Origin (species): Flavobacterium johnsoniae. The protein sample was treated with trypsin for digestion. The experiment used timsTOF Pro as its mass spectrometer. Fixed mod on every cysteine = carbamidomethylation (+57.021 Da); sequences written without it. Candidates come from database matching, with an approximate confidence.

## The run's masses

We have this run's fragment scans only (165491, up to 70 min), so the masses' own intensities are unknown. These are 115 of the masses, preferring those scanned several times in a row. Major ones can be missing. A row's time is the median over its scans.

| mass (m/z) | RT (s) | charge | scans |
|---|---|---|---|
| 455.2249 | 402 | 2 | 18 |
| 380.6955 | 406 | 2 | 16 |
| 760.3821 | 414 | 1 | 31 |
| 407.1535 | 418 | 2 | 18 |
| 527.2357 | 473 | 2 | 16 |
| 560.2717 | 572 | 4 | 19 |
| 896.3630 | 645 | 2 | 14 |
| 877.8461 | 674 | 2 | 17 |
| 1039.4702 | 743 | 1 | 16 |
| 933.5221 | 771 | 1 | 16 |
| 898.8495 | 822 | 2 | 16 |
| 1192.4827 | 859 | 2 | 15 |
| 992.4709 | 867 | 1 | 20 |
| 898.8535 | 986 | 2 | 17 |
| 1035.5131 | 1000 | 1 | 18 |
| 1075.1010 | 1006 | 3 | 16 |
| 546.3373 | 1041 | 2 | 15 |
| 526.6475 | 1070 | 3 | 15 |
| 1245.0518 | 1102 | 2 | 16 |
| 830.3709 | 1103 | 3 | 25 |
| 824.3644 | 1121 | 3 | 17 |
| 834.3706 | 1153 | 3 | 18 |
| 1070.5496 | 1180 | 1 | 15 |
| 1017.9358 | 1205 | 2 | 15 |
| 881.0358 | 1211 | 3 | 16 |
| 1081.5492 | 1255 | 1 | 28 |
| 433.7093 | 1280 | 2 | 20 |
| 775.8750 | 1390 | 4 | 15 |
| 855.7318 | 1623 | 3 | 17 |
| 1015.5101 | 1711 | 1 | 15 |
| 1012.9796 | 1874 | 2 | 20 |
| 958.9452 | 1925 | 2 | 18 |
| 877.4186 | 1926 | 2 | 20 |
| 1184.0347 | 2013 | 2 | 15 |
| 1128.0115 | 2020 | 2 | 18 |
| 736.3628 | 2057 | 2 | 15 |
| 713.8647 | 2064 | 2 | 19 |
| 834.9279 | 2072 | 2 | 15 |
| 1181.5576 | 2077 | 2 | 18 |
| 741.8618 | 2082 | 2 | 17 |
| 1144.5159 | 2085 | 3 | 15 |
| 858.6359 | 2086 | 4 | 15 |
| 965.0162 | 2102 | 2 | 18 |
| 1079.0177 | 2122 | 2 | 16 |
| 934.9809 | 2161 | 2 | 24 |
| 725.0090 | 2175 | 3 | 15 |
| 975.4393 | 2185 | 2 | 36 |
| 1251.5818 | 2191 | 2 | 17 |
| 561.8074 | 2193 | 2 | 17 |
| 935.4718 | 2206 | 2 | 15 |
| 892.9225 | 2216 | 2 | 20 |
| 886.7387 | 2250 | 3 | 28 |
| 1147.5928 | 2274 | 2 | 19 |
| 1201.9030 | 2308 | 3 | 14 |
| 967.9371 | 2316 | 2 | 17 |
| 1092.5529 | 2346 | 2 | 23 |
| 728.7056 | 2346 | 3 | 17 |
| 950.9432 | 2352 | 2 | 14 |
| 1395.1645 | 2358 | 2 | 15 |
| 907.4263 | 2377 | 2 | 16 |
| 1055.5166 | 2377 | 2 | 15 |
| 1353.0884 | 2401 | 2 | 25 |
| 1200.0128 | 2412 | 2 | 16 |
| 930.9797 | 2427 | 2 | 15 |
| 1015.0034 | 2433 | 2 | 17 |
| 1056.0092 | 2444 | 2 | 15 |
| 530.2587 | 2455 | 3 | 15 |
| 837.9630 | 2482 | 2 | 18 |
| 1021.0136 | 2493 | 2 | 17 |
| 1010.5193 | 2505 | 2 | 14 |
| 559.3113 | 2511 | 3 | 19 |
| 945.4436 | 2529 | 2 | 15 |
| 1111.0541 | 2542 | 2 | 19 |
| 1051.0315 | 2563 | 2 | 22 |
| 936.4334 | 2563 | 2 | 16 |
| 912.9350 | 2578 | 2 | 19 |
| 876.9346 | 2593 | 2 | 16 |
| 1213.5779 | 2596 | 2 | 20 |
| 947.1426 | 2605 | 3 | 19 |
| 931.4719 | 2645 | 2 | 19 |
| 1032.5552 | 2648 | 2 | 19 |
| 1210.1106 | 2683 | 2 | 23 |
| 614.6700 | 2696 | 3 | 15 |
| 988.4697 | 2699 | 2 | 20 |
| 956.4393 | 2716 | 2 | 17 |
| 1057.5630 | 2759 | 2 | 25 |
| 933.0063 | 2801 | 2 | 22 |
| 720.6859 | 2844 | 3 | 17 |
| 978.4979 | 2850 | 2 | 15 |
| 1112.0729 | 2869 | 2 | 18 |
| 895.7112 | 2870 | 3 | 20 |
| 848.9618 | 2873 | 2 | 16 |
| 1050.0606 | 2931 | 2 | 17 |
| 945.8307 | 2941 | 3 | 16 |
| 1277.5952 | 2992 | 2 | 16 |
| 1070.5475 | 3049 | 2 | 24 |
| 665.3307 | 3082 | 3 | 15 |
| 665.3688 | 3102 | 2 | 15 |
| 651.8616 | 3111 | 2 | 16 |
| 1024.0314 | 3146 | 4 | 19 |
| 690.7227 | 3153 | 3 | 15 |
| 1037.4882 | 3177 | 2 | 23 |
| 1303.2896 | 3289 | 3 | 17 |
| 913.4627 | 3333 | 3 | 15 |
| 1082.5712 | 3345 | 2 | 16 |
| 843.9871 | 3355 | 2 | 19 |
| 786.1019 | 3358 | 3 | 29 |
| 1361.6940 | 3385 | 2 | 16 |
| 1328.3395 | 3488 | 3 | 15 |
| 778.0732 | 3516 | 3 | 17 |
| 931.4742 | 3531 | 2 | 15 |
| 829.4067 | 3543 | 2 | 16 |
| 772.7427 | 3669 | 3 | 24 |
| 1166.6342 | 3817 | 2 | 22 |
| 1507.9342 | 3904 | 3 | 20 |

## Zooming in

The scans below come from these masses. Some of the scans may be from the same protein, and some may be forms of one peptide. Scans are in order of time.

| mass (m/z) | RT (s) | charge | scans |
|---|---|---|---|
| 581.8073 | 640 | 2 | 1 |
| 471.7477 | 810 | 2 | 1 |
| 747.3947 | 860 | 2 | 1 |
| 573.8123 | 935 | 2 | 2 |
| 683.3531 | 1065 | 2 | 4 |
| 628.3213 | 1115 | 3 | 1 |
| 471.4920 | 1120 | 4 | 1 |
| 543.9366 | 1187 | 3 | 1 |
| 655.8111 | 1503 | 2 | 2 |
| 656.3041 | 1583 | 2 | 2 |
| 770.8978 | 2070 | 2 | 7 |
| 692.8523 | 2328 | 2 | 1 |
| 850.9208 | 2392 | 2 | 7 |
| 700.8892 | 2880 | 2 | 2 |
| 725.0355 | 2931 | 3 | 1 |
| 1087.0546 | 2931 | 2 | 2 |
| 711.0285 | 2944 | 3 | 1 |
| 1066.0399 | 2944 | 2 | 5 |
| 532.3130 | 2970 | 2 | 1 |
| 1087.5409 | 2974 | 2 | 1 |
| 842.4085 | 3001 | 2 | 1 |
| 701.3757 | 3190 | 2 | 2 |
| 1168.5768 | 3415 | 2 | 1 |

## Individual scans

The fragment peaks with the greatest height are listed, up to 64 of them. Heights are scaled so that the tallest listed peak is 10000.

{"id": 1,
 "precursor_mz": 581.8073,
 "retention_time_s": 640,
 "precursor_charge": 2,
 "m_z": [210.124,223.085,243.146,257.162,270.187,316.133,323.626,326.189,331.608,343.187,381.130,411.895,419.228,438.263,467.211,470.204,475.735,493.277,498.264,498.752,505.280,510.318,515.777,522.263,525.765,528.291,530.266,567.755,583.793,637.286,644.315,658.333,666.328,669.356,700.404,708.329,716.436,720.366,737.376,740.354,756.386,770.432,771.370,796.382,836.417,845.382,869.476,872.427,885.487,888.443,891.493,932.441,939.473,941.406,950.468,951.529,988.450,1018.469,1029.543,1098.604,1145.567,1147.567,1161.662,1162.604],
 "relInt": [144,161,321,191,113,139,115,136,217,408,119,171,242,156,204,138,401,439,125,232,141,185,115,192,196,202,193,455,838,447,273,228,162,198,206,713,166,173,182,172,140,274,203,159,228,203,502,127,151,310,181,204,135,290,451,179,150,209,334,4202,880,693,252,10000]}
Best hit: LVNKADEVM(ox)K
Reliability: high
Close rivals: none
Peak assignments: 522.263 (y4), 637.286 (y5), 708.329 (y6), 836.417 (y7), 950.468 (y8), 475.735 (y8^2), 869.476 (b8), 932.441 (y8-18), 438.263 (b4-17)

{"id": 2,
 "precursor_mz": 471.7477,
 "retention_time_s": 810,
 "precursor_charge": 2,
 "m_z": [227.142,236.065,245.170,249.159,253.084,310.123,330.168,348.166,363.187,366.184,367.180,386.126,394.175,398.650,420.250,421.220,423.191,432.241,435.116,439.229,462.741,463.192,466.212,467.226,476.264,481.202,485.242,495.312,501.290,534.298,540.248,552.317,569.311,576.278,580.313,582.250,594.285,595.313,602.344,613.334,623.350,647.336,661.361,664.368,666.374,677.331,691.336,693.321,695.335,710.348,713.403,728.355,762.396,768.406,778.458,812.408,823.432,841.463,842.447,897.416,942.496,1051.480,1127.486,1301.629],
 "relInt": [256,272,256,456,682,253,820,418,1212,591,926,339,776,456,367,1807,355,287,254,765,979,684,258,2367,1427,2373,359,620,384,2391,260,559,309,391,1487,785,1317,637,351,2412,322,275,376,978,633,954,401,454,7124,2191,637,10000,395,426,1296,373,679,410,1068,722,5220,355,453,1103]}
Best hit: TLDHLDTK
Reliability: very high
Close rivals: none
Peak assignments: 363.187 (y3), 476.264 (y4), 613.334 (y5), 728.355 (y6), 421.220 (y7^2), 330.168 (b3), 467.226 (b4), 580.313 (b5), 695.335 (b6), 348.166 (b6^2), 595.313 (y5-18), 710.348 (y6-18), 823.432 (y7-18), 677.331 (b6-18), 439.229 (a4), 552.317 (a5), 462.741 (precursor-18^2), 481.202 (internal-DHLD)

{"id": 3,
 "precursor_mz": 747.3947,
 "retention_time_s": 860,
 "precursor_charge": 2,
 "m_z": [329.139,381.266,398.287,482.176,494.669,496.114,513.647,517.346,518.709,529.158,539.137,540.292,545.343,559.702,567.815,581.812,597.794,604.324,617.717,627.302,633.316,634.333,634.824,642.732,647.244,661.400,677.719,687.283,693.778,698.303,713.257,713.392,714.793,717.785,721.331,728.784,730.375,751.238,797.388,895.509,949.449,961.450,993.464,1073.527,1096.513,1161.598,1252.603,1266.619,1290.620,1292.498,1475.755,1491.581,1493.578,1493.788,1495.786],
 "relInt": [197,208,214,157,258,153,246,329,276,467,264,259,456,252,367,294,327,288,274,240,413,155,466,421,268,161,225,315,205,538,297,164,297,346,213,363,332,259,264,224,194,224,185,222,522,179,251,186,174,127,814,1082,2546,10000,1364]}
Best hit: KVAVFNVHEHEGK
Reliability: high
Close rivals: none
Peak assignments: 949.449 (y8), 1096.513 (y9), 1266.619 (y11), 545.343 (b5), 895.509 (b8), 1161.598 (b10), 517.346 (a5), 1493.788 (precursor)

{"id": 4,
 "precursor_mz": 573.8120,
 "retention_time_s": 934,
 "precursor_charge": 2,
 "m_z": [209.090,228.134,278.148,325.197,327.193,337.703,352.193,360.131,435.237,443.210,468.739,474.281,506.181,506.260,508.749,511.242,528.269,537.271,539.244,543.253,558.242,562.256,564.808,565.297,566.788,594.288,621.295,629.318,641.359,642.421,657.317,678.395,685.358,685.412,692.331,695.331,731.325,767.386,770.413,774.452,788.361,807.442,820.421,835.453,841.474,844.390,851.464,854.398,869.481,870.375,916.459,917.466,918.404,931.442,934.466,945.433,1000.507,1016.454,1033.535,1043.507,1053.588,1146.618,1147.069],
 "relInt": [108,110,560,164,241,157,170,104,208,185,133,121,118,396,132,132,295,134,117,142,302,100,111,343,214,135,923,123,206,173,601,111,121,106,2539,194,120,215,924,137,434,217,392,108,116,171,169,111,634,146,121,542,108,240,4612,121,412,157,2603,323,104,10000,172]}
Against scan 1, the neutral mass is about 15.99 Da lighter. The peaks in common include that scan's b8. Moved by the same mass: that scan's y4 to 506.260, y5 to 621.295, y6 to 692.331, y7 to 820.421, y8 to 934.466.
Best hit: LVNKADEVMK
Reliability: very high
Close rivals: none
Peak assignments: 278.148 (y2), 506.260 (y4), 621.295 (y5), 692.331 (y6), 820.421 (y7), 934.466 (y8), 1033.535 (y9), 641.359 (b6), 770.413 (b7), 869.481 (b8), 435.237 (b8^2), 1000.507 (b9), 916.459 (y8-18), 508.749 (y9-17^2), 851.464 (b8-18), 841.474 (a8), 564.808 (precursor-18^2), 565.297 (precursor-17^2), 1146.618 (precursor)

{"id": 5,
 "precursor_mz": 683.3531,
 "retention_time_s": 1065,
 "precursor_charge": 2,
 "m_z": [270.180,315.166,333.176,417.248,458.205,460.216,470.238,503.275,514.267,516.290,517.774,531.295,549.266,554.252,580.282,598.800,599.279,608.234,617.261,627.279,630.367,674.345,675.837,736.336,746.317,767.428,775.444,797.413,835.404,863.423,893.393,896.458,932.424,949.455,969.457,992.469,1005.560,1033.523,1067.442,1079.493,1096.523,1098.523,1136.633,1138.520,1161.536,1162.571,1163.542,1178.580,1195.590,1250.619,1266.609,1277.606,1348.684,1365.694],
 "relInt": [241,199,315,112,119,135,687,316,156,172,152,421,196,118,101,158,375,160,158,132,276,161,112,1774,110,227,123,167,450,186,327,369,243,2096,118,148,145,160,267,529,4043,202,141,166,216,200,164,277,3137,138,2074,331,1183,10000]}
Against scan 3, the neutral mass is about 128.08 Da lighter. Shared peaks include that scan's y8, y9 and y11. Moved by the same mass: that scan's b8 to 767.428 (b7 here), b10 to 1033.523 (b9 here).
Best hit: VAVFNVHEHEGK
Reliability: very high
Close rivals: none
Peak assignments: 333.176 (y3), 470.238 (y4), 599.279 (y5), 736.336 (y6), 835.404 (y7), 949.455 (y8), 1096.523 (y9), 1195.590 (y10), 1266.609 (y11), 270.180 (b3), 417.248 (b4), 531.295 (b5), 630.367 (b6), 767.428 (b7), 896.458 (b8), 1033.523 (b9), 1162.571 (b10), 315.166 (y3-18), 932.424 (y8-17), 1079.493 (y9-17), 1178.580 (y10-17), 514.267 (b5-17), 674.345 (precursor-18^2), 1365.694 (precursor)

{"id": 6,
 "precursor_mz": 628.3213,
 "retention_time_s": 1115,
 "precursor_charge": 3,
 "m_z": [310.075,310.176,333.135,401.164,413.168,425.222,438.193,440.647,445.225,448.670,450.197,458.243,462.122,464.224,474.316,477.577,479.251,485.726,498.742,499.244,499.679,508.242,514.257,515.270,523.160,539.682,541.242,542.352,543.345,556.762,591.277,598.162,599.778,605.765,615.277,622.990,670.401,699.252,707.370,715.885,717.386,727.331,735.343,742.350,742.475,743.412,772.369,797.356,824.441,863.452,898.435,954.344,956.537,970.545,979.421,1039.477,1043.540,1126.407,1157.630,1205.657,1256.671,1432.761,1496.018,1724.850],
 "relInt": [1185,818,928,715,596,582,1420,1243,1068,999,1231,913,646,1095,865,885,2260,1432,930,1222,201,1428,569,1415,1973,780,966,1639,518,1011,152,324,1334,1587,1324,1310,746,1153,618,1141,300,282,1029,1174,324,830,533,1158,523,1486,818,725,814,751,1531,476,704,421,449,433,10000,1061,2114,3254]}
Best hit: ASFFHHSIGGYHAAKPR
Reliability: high
Close rivals: none
Peak assignments: 715.885 (y13^2), 1724.850 (y15), 727.331 (b6), 464.224 (b8^2), 742.350 (b14^2), 707.370 (y13-17^2)

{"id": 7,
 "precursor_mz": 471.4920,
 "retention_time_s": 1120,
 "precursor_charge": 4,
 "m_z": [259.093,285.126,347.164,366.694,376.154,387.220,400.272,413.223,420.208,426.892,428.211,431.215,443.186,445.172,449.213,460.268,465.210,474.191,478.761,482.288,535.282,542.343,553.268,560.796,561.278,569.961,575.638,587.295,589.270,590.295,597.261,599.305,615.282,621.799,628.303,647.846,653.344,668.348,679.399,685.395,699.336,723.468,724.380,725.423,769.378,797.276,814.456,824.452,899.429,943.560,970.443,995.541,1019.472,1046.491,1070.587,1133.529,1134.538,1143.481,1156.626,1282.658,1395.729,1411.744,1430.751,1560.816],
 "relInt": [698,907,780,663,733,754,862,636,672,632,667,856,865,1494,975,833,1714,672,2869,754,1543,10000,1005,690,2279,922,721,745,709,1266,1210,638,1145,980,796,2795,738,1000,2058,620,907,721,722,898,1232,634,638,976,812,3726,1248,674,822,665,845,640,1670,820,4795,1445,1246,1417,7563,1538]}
Best hit: ASFFHHSIGGYHAAKPR
Reliability: high
Close rivals: none
Peak assignments: 400.272 (y3), 542.343 (y5), 679.399 (y6), 478.761 (y9^2), 1156.626 (y11), 1430.751 (y13), 575.638 (y15^3), 413.223 (y7-17^2), 1560.816 (y14-17)

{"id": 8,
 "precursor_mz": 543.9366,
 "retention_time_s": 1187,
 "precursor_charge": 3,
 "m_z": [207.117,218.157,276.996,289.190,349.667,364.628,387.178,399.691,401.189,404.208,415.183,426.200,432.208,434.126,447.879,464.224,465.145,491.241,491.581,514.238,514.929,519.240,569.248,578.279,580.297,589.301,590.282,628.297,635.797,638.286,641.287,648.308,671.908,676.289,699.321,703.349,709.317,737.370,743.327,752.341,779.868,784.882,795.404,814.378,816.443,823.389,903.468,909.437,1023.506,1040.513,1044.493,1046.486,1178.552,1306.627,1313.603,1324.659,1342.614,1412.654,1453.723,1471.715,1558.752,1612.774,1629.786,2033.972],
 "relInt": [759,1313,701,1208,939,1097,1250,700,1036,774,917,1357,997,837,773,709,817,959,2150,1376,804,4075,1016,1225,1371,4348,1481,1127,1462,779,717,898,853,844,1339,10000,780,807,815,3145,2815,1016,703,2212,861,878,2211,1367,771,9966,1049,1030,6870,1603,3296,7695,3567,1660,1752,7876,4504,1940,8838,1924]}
Best hit: ASFFHHSIGGYHAAK
Reliability: very high
Close rivals: none
Peak assignments: 289.190 (y3), 589.301 (y5), 703.349 (y7), 816.443 (y8), 903.468 (y9), 1040.513 (y10), 1324.659 (y12), 1471.715 (y13), 1558.752 (y14), 779.868 (y14^2), 590.282 (b5), 814.378 (b7), 464.224 (b8^2), 1412.654 (b13), 1023.506 (y10-17), 580.297 (y11-18^2), 1306.627 (y12-18), 1453.723 (y13-18), 709.317 (b6-18), 909.437 (b8-18), 1629.786 (precursor)

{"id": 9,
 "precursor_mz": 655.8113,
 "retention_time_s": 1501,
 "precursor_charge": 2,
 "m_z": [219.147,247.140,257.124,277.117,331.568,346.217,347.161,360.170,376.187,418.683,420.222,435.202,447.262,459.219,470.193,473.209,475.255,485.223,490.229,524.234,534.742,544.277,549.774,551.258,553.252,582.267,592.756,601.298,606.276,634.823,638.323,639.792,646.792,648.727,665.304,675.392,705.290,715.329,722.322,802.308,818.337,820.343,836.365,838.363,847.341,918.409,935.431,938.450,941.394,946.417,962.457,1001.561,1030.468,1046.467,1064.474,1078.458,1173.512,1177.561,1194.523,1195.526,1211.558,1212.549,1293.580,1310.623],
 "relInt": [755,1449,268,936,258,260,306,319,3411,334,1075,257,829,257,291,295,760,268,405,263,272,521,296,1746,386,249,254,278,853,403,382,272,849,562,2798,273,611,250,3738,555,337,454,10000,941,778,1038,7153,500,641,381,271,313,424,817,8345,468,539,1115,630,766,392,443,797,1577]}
Best hit: VFEVNGNMSSAR
Reliability: very high
Close rivals: none
Peak assignments: 420.222 (y4), 551.258 (y5), 665.304 (y6), 722.322 (y7), 836.365 (y8), 418.683 (y8^2), 935.431 (y9), 1064.474 (y10), 1211.558 (y11), 606.276 (y11^2), 247.140 (b2), 376.187 (b3), 475.255 (b4), 705.290 (y7-17), 918.409 (y9-17), 459.219 (y9-18^2), 1046.467 (y10-18), 524.234 (y10-17^2), 1194.523 (y11-17), 219.147 (a2), 447.262 (a4), 277.117 (internal-FE), 490.229 (internal-FEVN), 1195.526 (y11-17 isotope)

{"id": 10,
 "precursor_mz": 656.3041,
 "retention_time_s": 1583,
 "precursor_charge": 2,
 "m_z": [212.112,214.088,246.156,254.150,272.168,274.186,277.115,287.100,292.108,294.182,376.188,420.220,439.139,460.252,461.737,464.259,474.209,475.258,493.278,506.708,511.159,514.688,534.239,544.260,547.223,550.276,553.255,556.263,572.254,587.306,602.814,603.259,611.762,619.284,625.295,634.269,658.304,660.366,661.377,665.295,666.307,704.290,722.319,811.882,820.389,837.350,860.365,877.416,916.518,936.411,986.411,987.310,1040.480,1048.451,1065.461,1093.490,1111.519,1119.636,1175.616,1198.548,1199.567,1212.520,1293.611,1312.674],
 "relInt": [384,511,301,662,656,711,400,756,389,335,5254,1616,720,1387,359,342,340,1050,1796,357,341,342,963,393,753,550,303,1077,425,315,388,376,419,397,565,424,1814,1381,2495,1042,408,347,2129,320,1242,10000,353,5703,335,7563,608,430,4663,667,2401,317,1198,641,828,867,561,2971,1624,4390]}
Compared with scan 9, the neutral mass is about 0.99 Da heavier. Shared peaks include scan 9's b3, b4, y4, y6 and y7. Moved by the same mass: that scan's y8 to 837.350, y9 to 936.411, y10 to 1065.461, y11 to 1212.520.
Best hit: VFEVN(deam)GNMSSAR
Reliability: very high
Close rivals: none
Peak assignments: 246.156 (y2), 420.220 (y4), 665.295 (y6), 722.319 (y7), 837.350 (y8), 936.411 (y9), 1065.461 (y10), 1212.520 (y11), 376.188 (b3), 475.258 (b4), 534.239 (y5-17), 1048.451 (b10-18), 287.100 (internal-N(deam)GN)

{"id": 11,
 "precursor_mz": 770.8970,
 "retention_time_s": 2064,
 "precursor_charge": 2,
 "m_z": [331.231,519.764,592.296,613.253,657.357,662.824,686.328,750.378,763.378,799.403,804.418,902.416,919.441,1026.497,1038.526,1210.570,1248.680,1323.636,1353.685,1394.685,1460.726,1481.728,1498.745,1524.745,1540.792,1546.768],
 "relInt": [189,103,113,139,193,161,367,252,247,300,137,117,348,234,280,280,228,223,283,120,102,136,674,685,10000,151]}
Best hit: RMQQLFDYQIAK
Reliability: high
Close rivals: none
Peak assignments: 331.231 (y3), 657.357 (b5), 804.418 (b6), 919.441 (b7), 1210.570 (b9), 1323.636 (b10), 1394.685 (b11), 902.416 (b7-17), 1540.792 (precursor)

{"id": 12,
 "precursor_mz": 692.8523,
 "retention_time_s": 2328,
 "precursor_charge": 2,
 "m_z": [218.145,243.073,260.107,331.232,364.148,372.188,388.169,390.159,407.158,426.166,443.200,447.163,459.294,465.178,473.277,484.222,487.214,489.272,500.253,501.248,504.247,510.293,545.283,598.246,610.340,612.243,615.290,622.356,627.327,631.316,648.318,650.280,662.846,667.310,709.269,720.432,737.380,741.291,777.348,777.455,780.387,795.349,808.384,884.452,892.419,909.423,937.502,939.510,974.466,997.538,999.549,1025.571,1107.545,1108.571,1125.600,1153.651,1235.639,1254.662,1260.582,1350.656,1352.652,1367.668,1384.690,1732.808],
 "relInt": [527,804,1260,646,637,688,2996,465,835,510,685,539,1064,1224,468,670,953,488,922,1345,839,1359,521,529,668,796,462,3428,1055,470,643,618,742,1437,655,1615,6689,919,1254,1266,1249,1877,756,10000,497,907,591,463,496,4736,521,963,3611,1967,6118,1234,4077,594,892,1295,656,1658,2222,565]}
Best hit: MQQLFDYQIAK
Reliability: very high
Close rivals: none
Peak assignments: 331.232 (y3), 459.294 (y4), 622.356 (y5), 737.380 (y6), 884.452 (y7), 997.538 (y8), 1125.600 (y9), 627.327 (y10^2), 260.107 (b2), 388.169 (b3), 501.248 (b4), 648.318 (b5), 1108.571 (y9-17), 1235.639 (y10-18), 484.222 (b4-17), 1384.690 (precursor), 407.158 (internal-DYQ), 426.166 (internal-FDY), 504.247 (internal-QLFD)

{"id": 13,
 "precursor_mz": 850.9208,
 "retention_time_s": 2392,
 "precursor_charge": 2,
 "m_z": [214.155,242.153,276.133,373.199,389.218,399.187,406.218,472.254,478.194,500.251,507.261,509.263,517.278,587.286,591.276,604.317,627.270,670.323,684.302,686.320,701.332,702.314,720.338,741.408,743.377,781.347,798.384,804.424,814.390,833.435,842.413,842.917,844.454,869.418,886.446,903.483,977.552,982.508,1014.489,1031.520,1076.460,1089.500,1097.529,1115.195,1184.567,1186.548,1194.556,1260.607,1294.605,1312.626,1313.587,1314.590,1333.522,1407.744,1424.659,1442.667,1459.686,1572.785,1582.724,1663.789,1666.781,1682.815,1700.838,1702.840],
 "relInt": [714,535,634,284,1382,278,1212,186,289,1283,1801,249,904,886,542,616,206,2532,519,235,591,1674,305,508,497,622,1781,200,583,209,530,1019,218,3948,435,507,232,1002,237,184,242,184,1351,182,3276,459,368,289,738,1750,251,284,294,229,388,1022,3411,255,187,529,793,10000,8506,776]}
Best hit: QIFQSDIAQYTGMAK
Reliability: very high
Close rivals: none
Peak assignments: 406.218 (y4), 507.261 (y5), 670.323 (y6), 798.384 (y7), 869.418 (y8), 982.508 (y9), 1097.529 (y10), 1184.567 (y11), 1312.626 (y12), 1459.686 (y13), 1572.785 (y14), 242.153 (b2), 389.218 (b3), 517.278 (b4), 604.317 (b5), 1031.520 (b9), 1194.556 (b10), 781.347 (y7-17), 1294.605 (y12-18), 1442.667 (y13-17), 500.251 (b4-17), 587.286 (b5-17), 701.332 (b6-18), 702.314 (b6-17), 886.446 (b8-17), 1014.489 (b9-17), 214.155 (a2), 842.413 (precursor-17^2), 1700.838 (precursor), 276.133 (internal-FQ), 478.194 (internal-FQSD), 842.917 (precursor-17^2 isotope)

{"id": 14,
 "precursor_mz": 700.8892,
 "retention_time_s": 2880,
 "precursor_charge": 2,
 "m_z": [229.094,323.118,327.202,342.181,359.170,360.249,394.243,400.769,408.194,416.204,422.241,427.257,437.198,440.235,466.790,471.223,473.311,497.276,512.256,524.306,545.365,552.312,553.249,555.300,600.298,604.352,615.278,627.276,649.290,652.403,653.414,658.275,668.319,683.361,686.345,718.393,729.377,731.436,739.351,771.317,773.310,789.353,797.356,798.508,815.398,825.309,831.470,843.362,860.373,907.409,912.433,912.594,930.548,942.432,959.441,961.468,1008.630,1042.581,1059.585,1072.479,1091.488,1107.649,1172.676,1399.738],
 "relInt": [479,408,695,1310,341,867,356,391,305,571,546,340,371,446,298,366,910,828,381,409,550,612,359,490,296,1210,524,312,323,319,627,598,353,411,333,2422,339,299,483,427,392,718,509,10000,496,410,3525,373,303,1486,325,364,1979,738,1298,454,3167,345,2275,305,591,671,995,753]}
Best hit: NNLEVLNMLNVK
Reliability: high
Close rivals: none
Peak assignments: 473.311 (y4), 604.352 (y5), 718.393 (y6), 831.470 (y7), 930.548 (y8), 1059.585 (y9), 1172.676 (y10), 229.094 (b2), 342.181 (b3), 471.223 (b4), 327.202 (internal-VLN)

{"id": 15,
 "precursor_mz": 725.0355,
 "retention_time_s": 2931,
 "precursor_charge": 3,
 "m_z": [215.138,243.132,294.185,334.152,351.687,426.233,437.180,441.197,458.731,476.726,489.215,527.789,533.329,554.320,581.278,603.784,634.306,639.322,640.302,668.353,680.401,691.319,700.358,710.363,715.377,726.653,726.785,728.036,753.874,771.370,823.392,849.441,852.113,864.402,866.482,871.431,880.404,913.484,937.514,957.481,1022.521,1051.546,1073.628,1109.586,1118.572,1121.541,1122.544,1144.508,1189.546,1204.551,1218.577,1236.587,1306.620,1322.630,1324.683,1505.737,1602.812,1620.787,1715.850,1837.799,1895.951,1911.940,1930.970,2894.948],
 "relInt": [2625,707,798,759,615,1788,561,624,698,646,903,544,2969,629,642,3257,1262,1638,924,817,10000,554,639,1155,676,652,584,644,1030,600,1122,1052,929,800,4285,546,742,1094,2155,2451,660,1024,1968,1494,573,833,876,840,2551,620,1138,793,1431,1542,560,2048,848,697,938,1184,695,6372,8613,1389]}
Best hit: EIPTINPDANGNAWFVSSIK
Reliability: high
Close rivals: none
Peak assignments: 533.329 (y5), 680.401 (y6), 866.482 (y7), 937.514 (y8), 1051.546 (y9), 1505.737 (y14), 1930.970 (y18), 1022.521 (y19^2), 243.132 (b2), 554.320 (b5), 668.353 (b6), 1122.544 (b11), 1236.587 (b12), 849.441 (y7-17), 1715.850 (y16-17), 957.481 (y18-17^2), 1218.577 (b12-18), 215.138 (a2), 334.152 (internal-WF), 426.233 (internal-PTIN)

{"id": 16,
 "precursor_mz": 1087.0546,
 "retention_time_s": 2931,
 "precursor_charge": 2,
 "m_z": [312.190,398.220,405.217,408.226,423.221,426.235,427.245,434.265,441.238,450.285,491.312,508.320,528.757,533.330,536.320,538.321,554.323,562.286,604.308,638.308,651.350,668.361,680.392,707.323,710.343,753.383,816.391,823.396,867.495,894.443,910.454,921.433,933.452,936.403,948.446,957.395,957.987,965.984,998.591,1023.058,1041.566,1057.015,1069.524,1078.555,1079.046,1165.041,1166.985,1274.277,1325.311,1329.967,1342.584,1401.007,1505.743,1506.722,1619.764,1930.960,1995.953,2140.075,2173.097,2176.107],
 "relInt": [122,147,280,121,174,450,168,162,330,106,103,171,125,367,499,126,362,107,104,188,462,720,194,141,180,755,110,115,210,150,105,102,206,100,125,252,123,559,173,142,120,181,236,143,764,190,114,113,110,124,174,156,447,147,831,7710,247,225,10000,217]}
Same neutral mass as scan 15, at another charge and at about the same time. Shared peaks include that scan's b5, b6, y5, y6, y14 and y18.
Best hit: EIPTINPDANGNAWFVSSIK
Reliability: high
Close rivals: none
Peak assignments: 434.265 (y4), 533.330 (y5), 680.392 (y6), 1505.743 (y14), 753.383 (y14^2), 1619.764 (y15), 1930.960 (y18), 965.984 (y18^2), 441.238 (b4), 554.323 (b5), 668.361 (b6), 423.221 (b4-18), 933.452 (b9-18), 312.190 (a3), 1078.555 (precursor-17^2), 2173.097 (precursor), 426.235 (internal-PTIN)

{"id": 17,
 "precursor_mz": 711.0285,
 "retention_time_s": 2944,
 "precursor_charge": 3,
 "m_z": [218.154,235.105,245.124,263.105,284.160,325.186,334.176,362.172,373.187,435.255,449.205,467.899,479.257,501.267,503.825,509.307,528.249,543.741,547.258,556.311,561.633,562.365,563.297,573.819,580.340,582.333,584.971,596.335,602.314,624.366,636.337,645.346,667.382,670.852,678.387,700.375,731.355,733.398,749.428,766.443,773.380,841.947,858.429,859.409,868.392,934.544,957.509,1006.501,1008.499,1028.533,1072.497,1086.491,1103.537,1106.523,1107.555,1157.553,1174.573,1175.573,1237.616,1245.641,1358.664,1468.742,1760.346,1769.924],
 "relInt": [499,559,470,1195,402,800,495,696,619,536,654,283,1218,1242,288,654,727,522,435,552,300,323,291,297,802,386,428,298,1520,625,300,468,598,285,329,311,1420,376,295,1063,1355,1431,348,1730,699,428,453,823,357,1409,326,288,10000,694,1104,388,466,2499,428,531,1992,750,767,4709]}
Best hit: DFVSPVQIAAPFQETPADAK
Reliability: very high
Close rivals: none
Peak assignments: 218.154 (y2), 501.267 (y5), 602.314 (y6), 731.355 (y7), 859.409 (y8), 1006.501 (y9), 1103.537 (y10), 1174.573 (y11), 841.947 (y16^2), 1769.924 (y17), 263.105 (b2), 362.172 (b3), 449.205 (b4), 773.380 (b7), 957.509 (b9), 1028.533 (b10), 1086.491 (y10-17), 1157.553 (y11-17), 670.852 (y13-18^2), 1468.742 (y14-18), 528.249 (b5-18), 235.105 (a2), 334.176 (a3), 284.160 (internal-VSP), 325.186 (internal-PVQ), 373.187 (internal-PFQ), 509.307 (internal-PVQIA)

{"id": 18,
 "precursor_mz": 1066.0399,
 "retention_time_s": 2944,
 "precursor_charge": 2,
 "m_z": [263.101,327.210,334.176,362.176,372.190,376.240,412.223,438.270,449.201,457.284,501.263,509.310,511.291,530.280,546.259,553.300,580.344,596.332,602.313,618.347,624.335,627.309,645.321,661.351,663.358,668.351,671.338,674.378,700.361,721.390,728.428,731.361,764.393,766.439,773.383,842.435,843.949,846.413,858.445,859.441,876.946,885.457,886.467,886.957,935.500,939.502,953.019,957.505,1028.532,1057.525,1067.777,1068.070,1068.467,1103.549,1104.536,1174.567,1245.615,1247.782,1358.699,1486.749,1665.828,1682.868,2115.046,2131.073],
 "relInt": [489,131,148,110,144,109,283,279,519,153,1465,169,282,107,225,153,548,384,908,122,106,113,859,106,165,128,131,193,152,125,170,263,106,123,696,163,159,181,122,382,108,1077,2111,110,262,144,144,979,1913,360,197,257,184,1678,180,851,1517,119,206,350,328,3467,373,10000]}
The same neutral mass as scan 17, in a different charge state and at about the same time. Recurring here: scan 17's b7, b9, b10, y5, y6, y7, y10 and y11.
Best hit: DFVSPVQIAAPFQETPADAK
Reliability: very high
Close rivals: none
Peak assignments: 501.263 (y5), 602.313 (y6), 731.361 (y7), 1103.549 (y10), 1174.567 (y11), 1245.615 (y12), 1358.699 (y13), 1486.749 (y14), 1682.868 (y16), 885.457 (y17^2), 263.101 (b2), 362.176 (b3), 449.201 (b4), 546.259 (b5), 645.321 (b6), 773.383 (b7), 886.467 (b8), 957.505 (b9), 1028.532 (b10), 671.338 (y13-17^2), 1665.828 (y16-17), 876.946 (y17-17^2), 627.309 (b6-18), 939.502 (b9-18), 334.176 (a3), 1057.525 (precursor-17^2), 2131.073 (precursor), 438.270 (internal-PVQI), 509.310 (internal-PVQIA), 580.344 (internal-PVQIAA)

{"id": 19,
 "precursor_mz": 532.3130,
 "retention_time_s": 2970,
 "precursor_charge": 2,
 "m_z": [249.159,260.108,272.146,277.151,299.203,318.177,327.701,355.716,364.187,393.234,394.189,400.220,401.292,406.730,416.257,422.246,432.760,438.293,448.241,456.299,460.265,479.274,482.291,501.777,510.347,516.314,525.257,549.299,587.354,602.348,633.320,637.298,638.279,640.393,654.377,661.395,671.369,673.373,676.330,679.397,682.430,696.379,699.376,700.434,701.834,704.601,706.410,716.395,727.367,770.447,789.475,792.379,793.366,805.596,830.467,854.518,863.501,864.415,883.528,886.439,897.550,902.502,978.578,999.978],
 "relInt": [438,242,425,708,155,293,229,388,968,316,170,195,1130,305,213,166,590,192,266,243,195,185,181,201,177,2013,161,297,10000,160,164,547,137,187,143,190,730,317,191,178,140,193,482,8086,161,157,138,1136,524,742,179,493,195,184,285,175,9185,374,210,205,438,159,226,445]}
Best hit: SLYLADLLR
Reliability: very high
Close rivals: none
Peak assignments: 401.292 (y3), 516.314 (y4), 587.354 (y5), 700.434 (y6), 863.501 (y7), 364.187 (b3), 682.430 (y6-18)

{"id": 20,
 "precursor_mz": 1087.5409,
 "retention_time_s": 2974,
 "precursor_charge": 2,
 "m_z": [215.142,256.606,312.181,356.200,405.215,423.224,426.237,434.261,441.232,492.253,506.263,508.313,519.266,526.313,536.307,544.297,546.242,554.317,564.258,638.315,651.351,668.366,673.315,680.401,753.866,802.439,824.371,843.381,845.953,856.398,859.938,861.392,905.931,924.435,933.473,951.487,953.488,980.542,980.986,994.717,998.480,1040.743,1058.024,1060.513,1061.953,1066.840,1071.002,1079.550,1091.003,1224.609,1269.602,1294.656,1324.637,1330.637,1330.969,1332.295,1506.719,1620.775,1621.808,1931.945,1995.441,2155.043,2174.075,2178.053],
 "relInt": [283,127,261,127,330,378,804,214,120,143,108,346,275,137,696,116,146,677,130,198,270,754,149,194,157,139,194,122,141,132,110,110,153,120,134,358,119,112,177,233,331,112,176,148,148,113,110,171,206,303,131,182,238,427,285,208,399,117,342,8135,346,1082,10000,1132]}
Against scan 16, this peptide measures about 0.97 Da heavier. Shared peaks include that scan's b4, b5, b6, y4 and y6. Moved by the same mass, divided by the ion's charge: that scan's y14 to 1506.719, y14^2 to 753.866, y18 to 1931.945.
Best hit: EIPTINPDAN(deam)GNAWFVSSIK
Reliability: moderate
Close rivals: EIPTINPDANGN(deam)AWFVSSIK [very low]
Peak assignments (best match): 434.261 (y4), 680.401 (y6), 1294.656 (y12), 1506.719 (y14), 753.866 (y14^2), 1620.775 (y15), 1931.945 (y18), 441.232 (b4), 554.317 (b5), 668.366 (b6), 951.487 (b9), 423.224 (b4-18), 536.307 (b5-18), 933.473 (b9-18), 215.142 (a2), 2174.075 (precursor), 426.237 (internal-PTIN), 638.315 (internal-PTINPD)

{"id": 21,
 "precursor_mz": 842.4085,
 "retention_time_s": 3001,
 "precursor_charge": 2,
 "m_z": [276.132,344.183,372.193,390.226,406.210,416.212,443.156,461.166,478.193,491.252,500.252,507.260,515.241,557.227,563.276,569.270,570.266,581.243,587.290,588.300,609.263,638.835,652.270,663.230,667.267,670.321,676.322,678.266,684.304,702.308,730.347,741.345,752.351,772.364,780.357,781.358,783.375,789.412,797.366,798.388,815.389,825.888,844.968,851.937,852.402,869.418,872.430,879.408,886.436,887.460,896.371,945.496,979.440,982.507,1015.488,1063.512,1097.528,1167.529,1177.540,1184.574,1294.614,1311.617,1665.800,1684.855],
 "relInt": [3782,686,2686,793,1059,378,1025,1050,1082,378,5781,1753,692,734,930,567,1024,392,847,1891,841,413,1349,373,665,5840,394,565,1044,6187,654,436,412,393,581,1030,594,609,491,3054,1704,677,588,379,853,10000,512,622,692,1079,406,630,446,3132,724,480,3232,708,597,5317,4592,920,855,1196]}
Against scan 13, this peptide measures about 17.02 Da lighter. Recurring here: that scan's y4, y5, y6, y7, y8, y9, y10 and y11. Shifted by that mass: scan 13's b3 to 372.193, b4 to 500.252, b5 to 587.290, b10 to 1177.540.
Best hit: (pyro)-QIFQSDIAQYTGMAK
Reliability: very high
Close rivals: none
Peak assignments: 406.210 (y4), 507.260 (y5), 670.321 (y6), 798.388 (y7), 869.418 (y8), 982.507 (y9), 1097.528 (y10), 1184.574 (y11), 730.347 (y13^2), 372.193 (b3), 500.252 (b4), 587.290 (b5), 702.308 (b6), 815.389 (b7), 886.436 (b8), 1177.540 (b10), 780.357 (y7-18), 781.358 (y7-17), 852.402 (y8-17), 1167.529 (y11-17), 1294.614 (y12-18), 569.270 (b5-18), 570.266 (b5-17), 684.304 (b6-18), 276.132 (internal-FQ), 478.193 (internal-FQSD)

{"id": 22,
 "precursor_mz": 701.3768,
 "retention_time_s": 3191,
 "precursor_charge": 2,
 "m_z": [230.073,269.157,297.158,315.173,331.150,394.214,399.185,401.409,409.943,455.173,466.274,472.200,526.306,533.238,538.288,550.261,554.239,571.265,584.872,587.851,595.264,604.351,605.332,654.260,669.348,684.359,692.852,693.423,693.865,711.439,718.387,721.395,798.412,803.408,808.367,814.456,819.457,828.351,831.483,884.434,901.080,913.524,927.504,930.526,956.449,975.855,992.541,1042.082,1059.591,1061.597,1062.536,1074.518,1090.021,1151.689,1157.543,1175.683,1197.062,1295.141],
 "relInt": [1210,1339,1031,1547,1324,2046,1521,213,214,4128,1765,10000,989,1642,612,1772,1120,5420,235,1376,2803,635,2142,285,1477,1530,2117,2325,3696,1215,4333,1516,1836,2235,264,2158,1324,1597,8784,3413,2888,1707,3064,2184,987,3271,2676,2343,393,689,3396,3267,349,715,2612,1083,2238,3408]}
Compared with scan 14, the neutral mass is about 0.98 Da heavier. Shared peaks include that scan's y5, y6, y7 and y9. Moved by the same mass: scan 14's b2 to 230.073, b4 to 472.200.
Best hit: NN(deam)LEVLNMLNVK
Reliability: high
Close rivals: N(deam)NLEVLNMLNVK [very low]
Peak assignments (best match): 604.351 (y5), 718.387 (y6), 831.483 (y7), 930.526 (y8), 1059.591 (y9), 230.073 (b2), 472.200 (b4), 571.265 (b5), 684.359 (b6), 798.412 (b7), 814.456 (y7-17), 913.524 (y8-17), 455.173 (b4-17), 554.239 (b5-17), 692.852 (precursor-17^2)

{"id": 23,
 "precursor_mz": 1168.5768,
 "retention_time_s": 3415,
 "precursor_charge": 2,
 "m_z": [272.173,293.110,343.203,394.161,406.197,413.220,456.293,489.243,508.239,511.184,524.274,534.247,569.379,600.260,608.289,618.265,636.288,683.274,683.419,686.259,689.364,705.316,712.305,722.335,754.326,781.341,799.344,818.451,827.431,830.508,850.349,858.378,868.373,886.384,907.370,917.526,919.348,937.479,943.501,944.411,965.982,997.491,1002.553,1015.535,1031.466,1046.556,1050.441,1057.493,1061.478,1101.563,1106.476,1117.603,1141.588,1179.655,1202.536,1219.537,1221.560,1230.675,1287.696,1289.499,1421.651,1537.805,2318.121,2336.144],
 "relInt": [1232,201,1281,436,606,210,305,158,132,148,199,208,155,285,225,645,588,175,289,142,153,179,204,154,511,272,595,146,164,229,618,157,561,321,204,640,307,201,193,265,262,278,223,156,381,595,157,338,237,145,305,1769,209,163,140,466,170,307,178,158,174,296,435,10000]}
Best hit: EYITEYSYGIAESFNLIAPR
Reliability: very high
Close rivals: none
Peak assignments: 272.173 (y2), 343.203 (y3), 456.293 (y4), 569.379 (y5), 683.419 (y6), 917.526 (y8), 1046.556 (y9), 1117.603 (y10), 1230.675 (y11), 1287.696 (y12), 1537.805 (y14), 965.982 (y17^2), 293.110 (b2), 406.197 (b3), 636.288 (b5), 799.344 (b6), 886.384 (b7), 1106.476 (b9), 1219.537 (b10), 489.243 (b4-18), 618.265 (b5-18), 781.341 (b6-18), 868.373 (b7-18), 608.289 (a5), 2336.144 (precursor), 394.161 (internal-TEY)

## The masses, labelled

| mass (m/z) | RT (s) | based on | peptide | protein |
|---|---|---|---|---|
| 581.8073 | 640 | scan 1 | LVNKADEVM(ox)K | Membrane protein YfhO (A5FH64) |
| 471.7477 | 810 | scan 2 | TLDHLDTK | Membrane protein YfhO (A5FH64) |
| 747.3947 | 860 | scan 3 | KVAVFNVHEHEGK | Membrane protein YfhO (A5FH64) |
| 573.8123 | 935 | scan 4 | LVNKADEVMK | Membrane protein YfhO (A5FH64) |
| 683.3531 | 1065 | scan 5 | VAVFNVHEHEGK | Membrane protein YfhO (A5FH64) |
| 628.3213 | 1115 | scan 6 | ASFFHHSIGGYHAAKPR | Membrane protein YfhO (A5FH64) |
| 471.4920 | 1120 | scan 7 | ASFFHHSIGGYHAAKPR | Membrane protein YfhO (A5FH64) |
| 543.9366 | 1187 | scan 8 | ASFFHHSIGGYHAAK | Membrane protein YfhO (A5FH64) |
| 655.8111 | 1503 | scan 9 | VFEVNGNMSSAR | Membrane protein YfhO (A5FH64) |
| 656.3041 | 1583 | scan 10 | VFEVN(deam)GNMSSAR | Membrane protein YfhO (A5FH64) |
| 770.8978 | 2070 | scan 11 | RMQQLFDYQIAK | Membrane protein YfhO (A5FH64) |
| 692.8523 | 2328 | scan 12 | MQQLFDYQIAK | Membrane protein YfhO (A5FH64) |
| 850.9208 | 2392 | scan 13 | QIFQSDIAQYTGMAK | Membrane protein YfhO (A5FH64) |
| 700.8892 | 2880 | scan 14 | NNLEVLNMLNVK | Membrane protein YfhO (A5FH64) |
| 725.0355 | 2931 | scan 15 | EIPTINPDANGNAWFVSSIK | Membrane protein YfhO (A5FH64) |
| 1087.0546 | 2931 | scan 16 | EIPTINPDANGNAWFVSSIK | Membrane protein YfhO (A5FH64) |
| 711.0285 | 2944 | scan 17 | DFVSPVQIAAPFQETPADAK | Membrane protein YfhO (A5FH64) |
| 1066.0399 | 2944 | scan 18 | DFVSPVQIAAPFQETPADAK | Membrane protein YfhO (A5FH64) |
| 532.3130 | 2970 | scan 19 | SLYLADLLR | Membrane protein YfhO (A5FH64) |
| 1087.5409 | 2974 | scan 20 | EIPTINPDAN(deam)GNAWFVSSIK (site uncertain) | Membrane protein YfhO (A5FH64) |
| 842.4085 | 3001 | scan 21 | (pyro)-QIFQSDIAQYTGMAK | Membrane protein YfhO (A5FH64) |
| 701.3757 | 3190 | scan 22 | NN(deam)LEVLNMLNVK (site uncertain) | Membrane protein YfhO (A5FH64) |
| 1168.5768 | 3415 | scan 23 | EYITEYSYGIAESFNLIAPR | Membrane protein YfhO (A5FH64) |

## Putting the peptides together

- Scans 1, 2, 3, 4, 5, 6, 7, 8, 9, 10, 11, 12, 13, 14, 15, 16, 17, 18, 19, 20, 21, 22 and 23: 15 peptides of Membrane protein YfhO (Fjoh_2424, A5FH64). These scans cover residues 33-47, 275-294, 491-499, 548-567, 577-629 and 640-690 of its 812 residues.